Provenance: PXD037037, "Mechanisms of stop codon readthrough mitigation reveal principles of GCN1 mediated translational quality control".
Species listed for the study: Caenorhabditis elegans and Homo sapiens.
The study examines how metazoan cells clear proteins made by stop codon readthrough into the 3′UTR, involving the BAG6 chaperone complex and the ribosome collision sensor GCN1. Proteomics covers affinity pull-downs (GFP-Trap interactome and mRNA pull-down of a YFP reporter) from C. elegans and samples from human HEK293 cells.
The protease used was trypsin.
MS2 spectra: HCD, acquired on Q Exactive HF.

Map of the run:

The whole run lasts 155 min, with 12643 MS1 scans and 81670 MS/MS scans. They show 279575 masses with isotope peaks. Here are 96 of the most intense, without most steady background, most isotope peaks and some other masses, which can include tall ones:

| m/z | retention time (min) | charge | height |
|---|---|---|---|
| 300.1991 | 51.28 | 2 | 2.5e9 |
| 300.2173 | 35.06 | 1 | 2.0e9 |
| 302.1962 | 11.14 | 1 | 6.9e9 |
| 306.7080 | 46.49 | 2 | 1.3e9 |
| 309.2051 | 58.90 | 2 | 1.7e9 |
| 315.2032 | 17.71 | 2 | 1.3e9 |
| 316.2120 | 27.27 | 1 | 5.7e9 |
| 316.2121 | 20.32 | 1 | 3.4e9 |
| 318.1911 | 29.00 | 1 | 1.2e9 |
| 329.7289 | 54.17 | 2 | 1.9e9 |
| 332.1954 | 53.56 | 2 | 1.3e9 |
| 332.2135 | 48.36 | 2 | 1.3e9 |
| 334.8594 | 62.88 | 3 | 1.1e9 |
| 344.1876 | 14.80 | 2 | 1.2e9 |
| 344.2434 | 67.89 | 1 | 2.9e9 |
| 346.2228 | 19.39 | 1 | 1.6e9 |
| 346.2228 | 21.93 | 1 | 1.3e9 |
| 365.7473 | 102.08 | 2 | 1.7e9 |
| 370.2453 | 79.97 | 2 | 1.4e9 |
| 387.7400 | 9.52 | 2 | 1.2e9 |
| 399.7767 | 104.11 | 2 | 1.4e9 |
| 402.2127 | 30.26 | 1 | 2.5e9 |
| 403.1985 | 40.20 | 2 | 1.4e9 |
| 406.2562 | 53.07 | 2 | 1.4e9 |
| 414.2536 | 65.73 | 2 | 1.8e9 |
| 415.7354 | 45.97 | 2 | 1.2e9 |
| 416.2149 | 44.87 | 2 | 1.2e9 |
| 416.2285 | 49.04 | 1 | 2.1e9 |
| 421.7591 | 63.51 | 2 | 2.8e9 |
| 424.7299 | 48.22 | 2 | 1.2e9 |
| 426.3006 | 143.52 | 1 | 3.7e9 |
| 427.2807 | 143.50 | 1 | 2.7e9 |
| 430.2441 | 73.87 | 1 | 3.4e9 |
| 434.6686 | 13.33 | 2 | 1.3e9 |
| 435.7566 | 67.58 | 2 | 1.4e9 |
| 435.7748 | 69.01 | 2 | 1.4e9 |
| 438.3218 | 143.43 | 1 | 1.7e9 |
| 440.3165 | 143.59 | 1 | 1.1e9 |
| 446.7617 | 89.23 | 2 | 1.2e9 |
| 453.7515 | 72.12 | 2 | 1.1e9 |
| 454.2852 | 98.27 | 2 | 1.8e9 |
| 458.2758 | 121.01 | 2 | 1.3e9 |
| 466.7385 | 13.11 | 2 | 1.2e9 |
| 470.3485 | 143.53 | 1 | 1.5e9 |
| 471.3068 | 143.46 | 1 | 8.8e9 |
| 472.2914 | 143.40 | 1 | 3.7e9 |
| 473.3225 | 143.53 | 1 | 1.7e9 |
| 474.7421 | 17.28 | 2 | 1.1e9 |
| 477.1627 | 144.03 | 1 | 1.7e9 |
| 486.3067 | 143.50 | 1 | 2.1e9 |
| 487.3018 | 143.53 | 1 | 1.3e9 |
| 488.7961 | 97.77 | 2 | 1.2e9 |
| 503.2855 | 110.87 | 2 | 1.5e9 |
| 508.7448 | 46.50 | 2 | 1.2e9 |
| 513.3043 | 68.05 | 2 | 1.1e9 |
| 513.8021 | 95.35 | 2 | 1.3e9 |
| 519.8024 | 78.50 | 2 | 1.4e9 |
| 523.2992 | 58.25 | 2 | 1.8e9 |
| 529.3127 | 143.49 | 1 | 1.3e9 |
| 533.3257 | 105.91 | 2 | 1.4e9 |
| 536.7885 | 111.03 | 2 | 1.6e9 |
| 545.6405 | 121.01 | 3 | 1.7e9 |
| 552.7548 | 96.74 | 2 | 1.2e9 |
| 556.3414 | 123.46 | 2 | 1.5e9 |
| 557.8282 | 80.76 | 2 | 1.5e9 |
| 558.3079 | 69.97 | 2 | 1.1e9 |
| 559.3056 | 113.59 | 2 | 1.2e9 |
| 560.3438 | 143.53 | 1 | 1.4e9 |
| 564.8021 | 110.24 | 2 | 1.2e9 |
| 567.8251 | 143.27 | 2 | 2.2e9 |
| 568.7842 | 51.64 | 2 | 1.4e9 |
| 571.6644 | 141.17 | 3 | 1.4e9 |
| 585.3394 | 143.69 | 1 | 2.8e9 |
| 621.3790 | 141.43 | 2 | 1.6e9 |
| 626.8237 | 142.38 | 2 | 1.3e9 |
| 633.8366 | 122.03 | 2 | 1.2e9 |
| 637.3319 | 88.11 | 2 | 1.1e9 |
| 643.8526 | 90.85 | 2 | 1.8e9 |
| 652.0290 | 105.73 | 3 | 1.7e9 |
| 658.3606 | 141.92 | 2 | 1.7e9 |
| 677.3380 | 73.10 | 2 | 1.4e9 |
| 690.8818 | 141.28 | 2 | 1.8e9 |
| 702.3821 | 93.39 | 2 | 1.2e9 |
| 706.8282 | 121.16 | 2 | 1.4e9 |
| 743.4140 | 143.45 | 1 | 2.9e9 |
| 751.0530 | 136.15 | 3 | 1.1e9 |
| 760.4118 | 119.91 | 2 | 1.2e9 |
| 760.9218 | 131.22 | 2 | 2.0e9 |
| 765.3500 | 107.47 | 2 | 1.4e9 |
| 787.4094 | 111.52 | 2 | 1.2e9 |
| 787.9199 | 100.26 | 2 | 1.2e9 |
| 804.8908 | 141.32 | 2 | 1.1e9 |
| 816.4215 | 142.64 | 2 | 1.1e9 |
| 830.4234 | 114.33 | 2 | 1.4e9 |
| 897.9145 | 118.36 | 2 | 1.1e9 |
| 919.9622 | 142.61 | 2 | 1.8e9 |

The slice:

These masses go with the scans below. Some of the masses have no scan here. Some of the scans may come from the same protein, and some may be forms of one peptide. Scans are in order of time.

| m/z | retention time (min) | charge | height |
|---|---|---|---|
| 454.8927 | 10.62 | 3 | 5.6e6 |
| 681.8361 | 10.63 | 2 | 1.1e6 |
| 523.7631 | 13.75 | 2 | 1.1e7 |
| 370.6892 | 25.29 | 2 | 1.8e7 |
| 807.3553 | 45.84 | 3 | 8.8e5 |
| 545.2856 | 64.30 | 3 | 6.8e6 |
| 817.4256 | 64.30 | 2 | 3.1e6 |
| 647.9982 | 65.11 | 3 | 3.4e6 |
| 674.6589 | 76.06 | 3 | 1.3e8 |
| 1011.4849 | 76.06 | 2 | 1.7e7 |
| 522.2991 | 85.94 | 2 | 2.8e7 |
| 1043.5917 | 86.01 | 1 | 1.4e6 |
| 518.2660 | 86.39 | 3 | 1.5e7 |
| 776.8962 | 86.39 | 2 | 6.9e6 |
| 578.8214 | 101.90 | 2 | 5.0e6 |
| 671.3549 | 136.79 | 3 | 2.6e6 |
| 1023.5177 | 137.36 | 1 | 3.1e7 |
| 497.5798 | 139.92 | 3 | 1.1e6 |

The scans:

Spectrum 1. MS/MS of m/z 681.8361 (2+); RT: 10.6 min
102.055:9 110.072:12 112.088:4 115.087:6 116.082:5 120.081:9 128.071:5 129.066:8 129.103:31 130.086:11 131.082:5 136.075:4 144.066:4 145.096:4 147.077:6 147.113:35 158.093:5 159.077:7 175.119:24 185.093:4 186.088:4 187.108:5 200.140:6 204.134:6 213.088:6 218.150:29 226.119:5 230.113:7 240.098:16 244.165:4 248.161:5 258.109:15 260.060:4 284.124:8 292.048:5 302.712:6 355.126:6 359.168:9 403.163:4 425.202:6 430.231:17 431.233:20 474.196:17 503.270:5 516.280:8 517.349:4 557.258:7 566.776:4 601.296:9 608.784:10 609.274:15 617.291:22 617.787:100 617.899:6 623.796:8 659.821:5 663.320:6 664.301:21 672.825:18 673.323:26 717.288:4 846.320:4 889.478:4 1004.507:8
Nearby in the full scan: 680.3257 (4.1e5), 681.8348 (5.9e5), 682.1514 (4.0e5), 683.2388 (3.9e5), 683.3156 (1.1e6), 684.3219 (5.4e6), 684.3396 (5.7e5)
Proposed peptide: RSDDNEETLRK
Confidence: probable, 95%
Source protein: Adenylate kinase (let-754, P34346)
Explained peaks:
E immonium 102.055
R-NH3 immonium 112.088
y1-H2O 129.103
y1-NH3 130.086
y1 147.113
b3 359.168
b4 474.196
y4 517.349
b10++ 608.784
precursor-H2O++ 672.825
precursor-NH3++ 673.323
b6 717.288
b7 846.320
y7 889.478
y8 1004.507

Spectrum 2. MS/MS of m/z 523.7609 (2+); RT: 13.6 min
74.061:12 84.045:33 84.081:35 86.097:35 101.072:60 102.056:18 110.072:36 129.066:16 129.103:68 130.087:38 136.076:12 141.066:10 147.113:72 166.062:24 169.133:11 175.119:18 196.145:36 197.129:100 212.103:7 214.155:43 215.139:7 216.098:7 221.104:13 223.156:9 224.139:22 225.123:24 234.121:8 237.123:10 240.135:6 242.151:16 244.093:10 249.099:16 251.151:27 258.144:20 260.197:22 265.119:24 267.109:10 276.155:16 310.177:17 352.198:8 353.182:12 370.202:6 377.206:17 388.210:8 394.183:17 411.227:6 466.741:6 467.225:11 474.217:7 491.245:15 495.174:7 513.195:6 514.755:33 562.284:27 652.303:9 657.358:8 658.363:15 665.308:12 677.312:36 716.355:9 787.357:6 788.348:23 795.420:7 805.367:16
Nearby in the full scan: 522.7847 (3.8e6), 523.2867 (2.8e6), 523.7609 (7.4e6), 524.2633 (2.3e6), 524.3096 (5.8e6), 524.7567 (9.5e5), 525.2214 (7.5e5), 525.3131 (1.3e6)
Proposed peptide: QLQDANTEK
Confidence: secure, 99%
Source protein: Rootletin-like coiled-coil domain-containing protein (lfi-1, H2L0I4)
Explained peaks:
T immonium 74.061
E-H2O immonium 84.045
K-NH3 immonium 84.081
L/I immonium 86.097
a1 101.072
E immonium 102.056
y1-H2O 129.103
y1-NH3 130.087
y1 147.113
a2 214.155
internal NT 216.098
b2-H2O 224.139
b2-NH3 225.123
y4-H2O++ 237.123
b2 242.151
internal QD 244.093
y2-H2O 258.144
y2 276.155
b3-H2O 352.198
b3-NH3 353.182
y3 377.206
y7-H2O++ 394.183
b4-H2O 467.225
y4-NH3 474.217
y4 491.245
precursor-H2O++ 514.755
y5 562.284
b6-H2O 652.303
y6 677.312
y7-H2O 787.357
y7-NH3 788.348
y7 805.367

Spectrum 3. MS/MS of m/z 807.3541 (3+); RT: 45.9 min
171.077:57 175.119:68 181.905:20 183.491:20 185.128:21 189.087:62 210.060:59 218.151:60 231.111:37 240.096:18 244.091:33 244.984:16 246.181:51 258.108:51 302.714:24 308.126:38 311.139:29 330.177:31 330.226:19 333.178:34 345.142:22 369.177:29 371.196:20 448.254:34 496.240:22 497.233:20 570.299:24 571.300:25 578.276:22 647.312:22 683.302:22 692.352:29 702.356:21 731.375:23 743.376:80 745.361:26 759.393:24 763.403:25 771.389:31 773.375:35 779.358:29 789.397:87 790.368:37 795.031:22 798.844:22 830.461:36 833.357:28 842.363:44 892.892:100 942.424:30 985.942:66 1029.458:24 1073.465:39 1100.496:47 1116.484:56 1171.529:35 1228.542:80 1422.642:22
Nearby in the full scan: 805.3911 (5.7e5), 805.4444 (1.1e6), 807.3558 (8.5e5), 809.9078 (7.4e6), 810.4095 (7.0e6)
Proposed peptide: STSSSSVTSSSGHGASSFSEDSSVR
Confidence: secure, 99%
Source protein: DUF4015 domain-containing protein (B0261.6, O01440)
Explained peaks:
b2-H2O 171.077
y1 175.119
b2 189.087
b3-H2O 258.108
b4-H2O 345.142
y4 448.254
y13++ 683.302
y7 779.358
y16++ 798.844
y17-H2O++ 833.357
y17++ 842.363
y18++ 892.892
y19++ 942.424
y20++ 985.942
y21++ 1029.458
y10 1100.496
y23++ 1116.484
y11 1171.529
y12 1228.542
y14 1422.642

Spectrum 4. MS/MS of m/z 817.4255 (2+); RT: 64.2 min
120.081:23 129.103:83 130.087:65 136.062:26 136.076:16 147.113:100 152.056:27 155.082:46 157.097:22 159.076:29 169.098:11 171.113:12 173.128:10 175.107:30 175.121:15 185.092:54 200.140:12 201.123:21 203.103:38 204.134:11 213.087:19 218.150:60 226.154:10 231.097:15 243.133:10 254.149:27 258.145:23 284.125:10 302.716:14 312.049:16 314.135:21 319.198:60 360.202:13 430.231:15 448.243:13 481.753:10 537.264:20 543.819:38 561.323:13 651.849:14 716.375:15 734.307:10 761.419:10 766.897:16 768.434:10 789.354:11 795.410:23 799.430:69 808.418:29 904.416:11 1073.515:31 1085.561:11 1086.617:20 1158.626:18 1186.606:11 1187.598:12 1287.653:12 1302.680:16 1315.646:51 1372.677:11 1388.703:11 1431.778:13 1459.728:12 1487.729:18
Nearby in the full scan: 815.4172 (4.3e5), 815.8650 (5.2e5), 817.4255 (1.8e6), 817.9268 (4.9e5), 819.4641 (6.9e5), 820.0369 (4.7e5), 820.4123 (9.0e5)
Proposed peptide: TTETDLRQQLETAK
Confidence: secure, 99%
Source protein: Rootletin-like coiled-coil domain-containing protein (lfi-1, H2L0I4)
Explained peaks:
y1-H2O 129.103
y1-NH3 130.087
y1 147.113
a2 175.107
b2-H2O 185.092
y2-H2O 200.140
y2-NH3 201.123
b2 203.103
internal TE-H2O 213.087
y2 218.150
internal TE 231.097
internal LE 243.133
b3-H2O 314.135
y3 319.198
y4-H2O 430.231
y4 448.243
b9++ 537.264
y9++ 543.819
y5 561.323
y11++ 651.849
y12++ 716.375
y13++ 766.897
y7-H2O 799.430
precursor-H2O++ 808.418
b9 1073.515
y9 1086.617
b10 1186.606
a11 1287.653
b11 1315.646
a13 1459.728
b13 1487.729

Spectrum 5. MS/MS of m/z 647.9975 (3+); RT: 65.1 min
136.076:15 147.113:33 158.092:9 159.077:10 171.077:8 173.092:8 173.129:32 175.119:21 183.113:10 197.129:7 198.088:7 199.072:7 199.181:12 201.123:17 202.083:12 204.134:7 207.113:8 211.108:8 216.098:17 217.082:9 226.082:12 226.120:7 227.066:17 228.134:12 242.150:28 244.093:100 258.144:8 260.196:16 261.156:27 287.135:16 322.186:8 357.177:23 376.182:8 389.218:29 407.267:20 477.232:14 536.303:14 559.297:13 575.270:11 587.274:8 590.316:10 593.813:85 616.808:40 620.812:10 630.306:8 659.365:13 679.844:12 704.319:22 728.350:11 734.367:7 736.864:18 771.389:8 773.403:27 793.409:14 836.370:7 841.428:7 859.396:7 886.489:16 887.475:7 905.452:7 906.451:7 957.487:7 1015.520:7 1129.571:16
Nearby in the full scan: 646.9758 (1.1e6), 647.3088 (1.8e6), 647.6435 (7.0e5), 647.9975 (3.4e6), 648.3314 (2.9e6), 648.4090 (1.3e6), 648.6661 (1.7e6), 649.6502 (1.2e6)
Proposed peptide: DQLLNTQNELNGANNRK
Confidence: secure, 99%
Source protein: Rootletin-like coiled-coil domain-containing protein (lfi-1, H2L0I4)
Explained peaks:
y1 147.113
a2 216.098
b2-H2O 226.082
b2-NH3 227.066
b2 244.093
b3 357.177
y11-NH3++ 620.812
y6 659.365
y12++ 679.844
y13-NH3++ 728.350
y13++ 736.864
y7 773.403
y14++ 793.409
y15-NH3++ 841.428
y8 886.489
y9 1015.520
y10 1129.571

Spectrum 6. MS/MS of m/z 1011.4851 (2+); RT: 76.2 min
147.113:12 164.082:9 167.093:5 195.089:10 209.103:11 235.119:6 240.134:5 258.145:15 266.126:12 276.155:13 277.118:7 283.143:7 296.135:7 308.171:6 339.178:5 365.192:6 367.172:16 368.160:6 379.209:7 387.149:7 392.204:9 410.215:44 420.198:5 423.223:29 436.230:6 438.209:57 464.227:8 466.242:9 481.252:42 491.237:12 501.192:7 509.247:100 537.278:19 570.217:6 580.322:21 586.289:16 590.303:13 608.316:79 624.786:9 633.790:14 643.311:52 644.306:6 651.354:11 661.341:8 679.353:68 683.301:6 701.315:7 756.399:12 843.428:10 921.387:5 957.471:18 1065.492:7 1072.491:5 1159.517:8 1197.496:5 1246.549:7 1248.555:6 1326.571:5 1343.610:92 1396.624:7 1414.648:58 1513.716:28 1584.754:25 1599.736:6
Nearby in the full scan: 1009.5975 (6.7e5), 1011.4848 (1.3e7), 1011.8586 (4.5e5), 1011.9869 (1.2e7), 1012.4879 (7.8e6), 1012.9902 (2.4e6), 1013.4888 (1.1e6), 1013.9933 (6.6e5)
Proposed peptide: AATGHAVAPSSDNSIGYFEK
Confidence: secure, 99%
Source protein: ATP synthase F(0) complex subunit B1, mitochondrial (asb-1, Q20053)
Explained peaks:
y1 147.113
internal GH-CO 167.093
internal GH 195.089
internal HA 209.103
y2-H2O 258.145
internal GHA 266.126
y2 276.155
internal FE 277.118
b4-H2O 283.143
internal TGH 296.135
internal HAV 308.171
internal GHAV 365.192
internal ATGH 367.172
internal GYF 368.160
internal HAVA 379.209
internal PSSD 387.149
a5 410.215
b5-H2O 420.198
y3 423.223
b5 438.209
a6 481.252
b6-H2O 491.237
internal PSSDN 501.192
b6 509.247
a7 580.322
y4 586.289
b7-H2O 590.303
b7 608.316
b14-H2O++ 624.786
b14++ 633.790
y5 643.311
a8 651.354
b8-H2O 661.341
b8 679.353
y6 756.399
y7 843.428
y8 957.471
b12 1065.492
y9 1072.491
y10 1159.517
y11 1246.549
b14-H2O 1248.555
y12-NH3 1326.571
y12 1343.610
y13-H2O 1396.624
y13 1414.648
y14 1513.716
y15 1584.754
b17 1599.736

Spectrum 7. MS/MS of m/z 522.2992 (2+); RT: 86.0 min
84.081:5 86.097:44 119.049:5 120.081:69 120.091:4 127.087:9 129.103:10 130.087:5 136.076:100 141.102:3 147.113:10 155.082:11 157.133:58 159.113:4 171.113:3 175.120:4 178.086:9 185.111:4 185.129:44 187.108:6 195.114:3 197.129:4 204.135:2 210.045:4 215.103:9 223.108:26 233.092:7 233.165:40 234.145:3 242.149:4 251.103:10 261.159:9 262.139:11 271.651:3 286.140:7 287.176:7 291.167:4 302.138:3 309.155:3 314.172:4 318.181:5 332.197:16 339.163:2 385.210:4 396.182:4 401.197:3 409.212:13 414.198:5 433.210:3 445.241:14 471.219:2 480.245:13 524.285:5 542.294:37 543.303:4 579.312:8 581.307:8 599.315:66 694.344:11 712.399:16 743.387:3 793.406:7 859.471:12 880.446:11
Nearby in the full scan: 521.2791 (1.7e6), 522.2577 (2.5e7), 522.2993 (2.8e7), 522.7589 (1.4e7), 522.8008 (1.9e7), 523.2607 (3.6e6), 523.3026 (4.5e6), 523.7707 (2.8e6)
Proposed peptide: AIFIGPPGSGK
Confidence: secure, 99%
Source protein: Adenylate kinase (let-754, P34346)
Explained peaks:
K-NH3 immonium 84.081
L/I immonium 86.097
F immonium 120.081
internal GP-CO 127.087
y1-H2O 129.103
y1-NH3 130.087
y1 147.113
internal GP 155.082
a2 157.133
internal IG 171.113
b2 185.129
y2-NH3 187.108
internal PP 195.114
y2 204.135
internal IF-CO 233.165
internal IF 261.159
y6++ 271.651
y3 291.167
internal GPPG 309.155
internal FIG 318.181
b3 332.197
y5 445.241
y6-H2O 524.285
y6 542.294
y7-H2O 581.307
y7 599.315
y8 712.399
y9 859.471
Further peaks fit a co-eluting peptide: YSVDVAFDK, 2+, precursor 522.26. Ions: b2 251.103, y2 262.139, y4 480.245, y5 579.312, y6 694.344, y7 793.406, y8 880.446

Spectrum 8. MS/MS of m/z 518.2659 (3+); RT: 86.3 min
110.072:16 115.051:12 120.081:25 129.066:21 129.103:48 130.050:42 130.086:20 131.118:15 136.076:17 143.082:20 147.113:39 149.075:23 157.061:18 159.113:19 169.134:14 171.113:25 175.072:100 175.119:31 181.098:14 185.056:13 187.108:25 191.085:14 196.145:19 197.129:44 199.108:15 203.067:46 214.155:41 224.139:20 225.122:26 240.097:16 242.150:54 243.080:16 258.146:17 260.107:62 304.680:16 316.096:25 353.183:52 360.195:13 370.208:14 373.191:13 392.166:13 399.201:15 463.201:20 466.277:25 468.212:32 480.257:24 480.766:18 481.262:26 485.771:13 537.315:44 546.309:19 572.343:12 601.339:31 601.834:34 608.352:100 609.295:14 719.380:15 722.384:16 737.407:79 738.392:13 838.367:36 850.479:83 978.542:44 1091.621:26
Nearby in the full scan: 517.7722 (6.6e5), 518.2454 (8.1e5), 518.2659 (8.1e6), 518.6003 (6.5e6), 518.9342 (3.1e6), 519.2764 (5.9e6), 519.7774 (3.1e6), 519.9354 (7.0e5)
Proposed peptide: DSMQLQLEAAYRK
Confidence: secure, 99%
Source protein: ATP synthase F(0) complex subunit B1, mitochondrial (asb-1, Q20053)
Explained peaks:
y1-H2O 129.103
y1-NH3 130.086
Y immonium 136.076
internal AA 143.082
y1 147.113
a2 175.072
b2-H2O 185.056
b2 203.067
internal QL-CO 214.155
internal QL 242.150
internal MQ 260.107
y5++ 304.680
b3-H2O 316.096
y6-H2O++ 360.195
internal QLQ 370.208
internal MQL 373.191
y3 466.277
y8-H2O++ 480.766
y8-NH3++ 481.262
y4 537.315
y9++ 546.309
y10-H2O++ 601.339
y10-NH3++ 601.834
y5 608.352
y12++ 719.380
y7 850.479
y8 978.542
y9 1091.621

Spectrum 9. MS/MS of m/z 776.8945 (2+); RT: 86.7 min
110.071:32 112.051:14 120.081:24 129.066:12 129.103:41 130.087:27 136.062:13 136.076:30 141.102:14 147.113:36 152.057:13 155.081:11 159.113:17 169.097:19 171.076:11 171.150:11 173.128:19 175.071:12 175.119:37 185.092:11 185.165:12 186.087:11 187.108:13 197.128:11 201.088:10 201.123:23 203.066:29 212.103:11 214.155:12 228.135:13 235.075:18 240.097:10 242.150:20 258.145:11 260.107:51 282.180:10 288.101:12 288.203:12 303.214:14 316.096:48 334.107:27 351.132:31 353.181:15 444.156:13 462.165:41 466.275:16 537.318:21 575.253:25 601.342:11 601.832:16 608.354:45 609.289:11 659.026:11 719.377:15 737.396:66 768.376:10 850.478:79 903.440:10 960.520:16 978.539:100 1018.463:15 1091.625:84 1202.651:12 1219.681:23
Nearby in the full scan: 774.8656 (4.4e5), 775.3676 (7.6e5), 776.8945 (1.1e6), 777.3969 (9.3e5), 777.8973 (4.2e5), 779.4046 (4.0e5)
Same neutral mass as scan 8, in a different charge state and at about the same time. Shared peaks include scan 8's y1, y3, y4, y5, y7, y8, y9 and y12++.
Proposed peptide: DSMQLQLEAAYRK
Confidence: secure, 99%
Source protein: ATP synthase F(0) complex subunit B1, mitochondrial (asb-1, Q20053)
Explained peaks:
y1-H2O 129.103
y1-NH3 130.087
Y immonium 136.076
y1 147.113
a2 175.071
internal EA 201.088
b2 203.066
internal QL-CO 214.155
internal QL 242.150
internal MQ 260.107
y2 303.214
b3-H2O 316.096
b3 334.107
b4-H2O 444.156
b4 462.165
y3 466.275
y4 537.318
b5 575.253
y10-H2O++ 601.342
y10-NH3++ 601.832
y5 608.354
y12++ 719.377
y6 737.396
precursor-NH3++ 768.376
y7 850.478
y8-H2O 960.520
y8 978.539
y9 1091.625
y10-NH3 1202.651
y10 1219.681

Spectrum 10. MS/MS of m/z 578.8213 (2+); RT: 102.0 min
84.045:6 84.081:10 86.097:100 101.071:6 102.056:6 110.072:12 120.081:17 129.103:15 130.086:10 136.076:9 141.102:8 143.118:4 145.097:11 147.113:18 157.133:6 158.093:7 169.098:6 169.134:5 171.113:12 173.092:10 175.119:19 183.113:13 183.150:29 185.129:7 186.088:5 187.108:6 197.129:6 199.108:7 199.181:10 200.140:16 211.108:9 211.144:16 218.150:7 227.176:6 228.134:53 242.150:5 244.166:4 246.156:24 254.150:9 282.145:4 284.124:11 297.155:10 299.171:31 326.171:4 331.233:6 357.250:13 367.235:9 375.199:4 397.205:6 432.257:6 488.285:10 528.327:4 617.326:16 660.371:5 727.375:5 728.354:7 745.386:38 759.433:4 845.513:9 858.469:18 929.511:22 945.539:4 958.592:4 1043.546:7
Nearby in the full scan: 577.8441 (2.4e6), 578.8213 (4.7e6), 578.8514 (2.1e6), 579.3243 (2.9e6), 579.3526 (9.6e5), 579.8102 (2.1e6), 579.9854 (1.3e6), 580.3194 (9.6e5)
Proposed peptide: LNALQELEAR
Confidence: secure, 99%
Source protein: Rootletin-like coiled-coil domain-containing protein (lfi-1, H2L0I4)
Explained peaks:
E-H2O immonium 84.045
L/I immonium 86.097
Q immonium 101.071
E immonium 102.056
internal AL-CO 157.133
y1-NH3 158.093
y1 175.119
internal AL 185.129
internal NA 186.088
a2 200.140
b2-NH3 211.108
b2 228.134
internal LQ 242.150
y2 246.156
b3-NH3 282.145
b3 299.171
y3 375.199
y4 488.285
y5 617.326
y6-H2O 727.375
y6-NH3 728.354
y6 745.386
y7 858.469
y8 929.511
y9 1043.546

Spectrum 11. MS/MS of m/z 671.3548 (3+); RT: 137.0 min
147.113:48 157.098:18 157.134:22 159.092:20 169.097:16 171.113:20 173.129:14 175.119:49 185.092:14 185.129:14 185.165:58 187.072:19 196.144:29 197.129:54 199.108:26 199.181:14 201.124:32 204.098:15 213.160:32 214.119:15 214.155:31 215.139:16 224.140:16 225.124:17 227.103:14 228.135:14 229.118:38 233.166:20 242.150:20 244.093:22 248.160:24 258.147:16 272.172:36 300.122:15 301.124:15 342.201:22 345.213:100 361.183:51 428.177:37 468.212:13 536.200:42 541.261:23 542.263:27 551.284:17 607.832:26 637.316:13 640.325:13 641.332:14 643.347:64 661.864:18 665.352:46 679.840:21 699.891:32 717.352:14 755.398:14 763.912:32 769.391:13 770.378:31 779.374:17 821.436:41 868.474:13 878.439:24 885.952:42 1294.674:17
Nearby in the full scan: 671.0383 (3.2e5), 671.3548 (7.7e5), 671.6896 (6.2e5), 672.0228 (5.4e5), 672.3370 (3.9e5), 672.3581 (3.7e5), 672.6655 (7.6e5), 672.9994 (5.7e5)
Proposed peptide: QLEDQIAILRDQLDGER
Confidence: secure, 99%
Source protein: Rootletin-like coiled-coil domain-containing protein (lfi-1, H2L0I4)
Explained peaks:
y1 175.119
a2 214.155
b2-H2O 224.140
b2-NH3 225.124
b2 242.150
y3 361.183
b4-H2O 468.212
y9++ 551.284
y10++ 607.832
y11++ 643.347
precursor-H2O+++ 665.352
y12++ 699.891
y6 717.352
y13-NH3++ 755.398
y13++ 763.912
y14++ 821.436
y15++ 885.952

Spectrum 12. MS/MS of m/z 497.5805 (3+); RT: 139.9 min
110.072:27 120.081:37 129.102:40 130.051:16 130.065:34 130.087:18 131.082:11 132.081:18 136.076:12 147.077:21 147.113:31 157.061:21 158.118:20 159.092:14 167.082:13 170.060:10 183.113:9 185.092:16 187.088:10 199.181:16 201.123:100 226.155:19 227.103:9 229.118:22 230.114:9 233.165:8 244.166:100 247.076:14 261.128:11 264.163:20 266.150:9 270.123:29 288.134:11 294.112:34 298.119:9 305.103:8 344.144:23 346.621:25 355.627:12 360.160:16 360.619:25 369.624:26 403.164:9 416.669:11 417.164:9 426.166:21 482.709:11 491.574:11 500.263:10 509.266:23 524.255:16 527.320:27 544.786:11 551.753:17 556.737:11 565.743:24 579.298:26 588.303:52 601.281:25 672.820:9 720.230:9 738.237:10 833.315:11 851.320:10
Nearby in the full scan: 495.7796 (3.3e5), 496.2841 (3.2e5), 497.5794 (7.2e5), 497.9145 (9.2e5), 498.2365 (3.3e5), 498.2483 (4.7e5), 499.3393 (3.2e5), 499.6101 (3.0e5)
Proposed peptide: EWSAPELLPSVPK plus a calcium ion in place of two protons (+37.947 Da), site not determined
Confidence: probable, 90%
Source protein: ATP synthase F(0) complex subunit B1, mitochondrial (asb-1, Q20053)
Explained peaks:
y1-H2O 129.102
y1-NH3 130.087
y1 147.113
W immonium 159.092
y2-H2O 226.155
y2 244.166
y5++ 264.163
a2 288.134
b2-H2O 298.119
b3 403.164
precursor-H2O+++ 491.574
y9-H2O++ 500.263
y9++ 509.266
y5 527.320
y10++ 544.786
y11-H2O++ 579.298
y11++ 588.303
y12-NH3++ 672.820
b6-H2O 720.230
b6 738.237
b7-H2O 833.315
b7 851.320

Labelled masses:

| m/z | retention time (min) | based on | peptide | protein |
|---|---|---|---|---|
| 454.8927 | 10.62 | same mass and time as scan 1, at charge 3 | RSDDNEETLRK | let-754 |
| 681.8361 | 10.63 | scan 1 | RSDDNEETLRK | let-754 |
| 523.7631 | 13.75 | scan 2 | QLQDANTEK | lfi-1 |
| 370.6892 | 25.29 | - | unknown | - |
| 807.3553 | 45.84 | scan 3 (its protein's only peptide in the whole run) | STSSSSVTSSSGHGASSFSEDSSVR | DUF4015 domain-containing protein (O01440) (rests on one peptide) |
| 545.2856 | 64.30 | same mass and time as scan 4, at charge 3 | TTETDLRQQLETAK | lfi-1 |
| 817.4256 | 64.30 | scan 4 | TTETDLRQQLETAK | lfi-1 |
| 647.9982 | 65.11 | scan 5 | DQLLNTQNELNGANNRK | lfi-1 |
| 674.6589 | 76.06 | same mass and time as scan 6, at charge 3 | AATGHAVAPSSDNSIGYFEK | asb-1 |
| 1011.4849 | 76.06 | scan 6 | AATGHAVAPSSDNSIGYFEK | asb-1 |
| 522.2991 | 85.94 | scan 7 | AIFIGPPGSGK | let-754 |
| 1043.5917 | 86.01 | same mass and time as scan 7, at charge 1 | AIFIGPPGSGK | let-754 |
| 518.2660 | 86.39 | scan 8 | DSMQLQLEAAYRK | asb-1 |
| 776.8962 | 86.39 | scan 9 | DSMQLQLEAAYRK | asb-1 |
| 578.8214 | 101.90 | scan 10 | LNALQELEAR | lfi-1 |
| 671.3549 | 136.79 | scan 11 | QLEDQIAILRDQLDGER | lfi-1 |
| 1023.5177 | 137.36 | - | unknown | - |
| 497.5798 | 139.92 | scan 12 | EWSAPELLPSVPK, carrying a calcium ion in place of two protons (+37.947 Da) at an undetermined site | asb-1 |

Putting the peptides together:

- Scans 1 and 7: 2 peptides of Adenylate kinase (let-754, P34346). These scans cover residues 29-39 and 186-196 of its 251 residues.
- Scans 2, 4, 5, 10 and 11: 5 peptides of Rootletin-like coiled-coil domain-containing protein (lfi-1, H2L0I4). These scans cover residues 1551-1560, 1967-1983, 2017-2025, 2044-2057 and 2204-2220 of its 2392 residues.
- Scans 6, 8, 9 and 12: 3 peptides of ATP synthase F(0) complex subunit B1, mitochondrial (asb-1, Q20053). These scans cover residues 22-41, 68-80 and 224-236 of its 301 residues.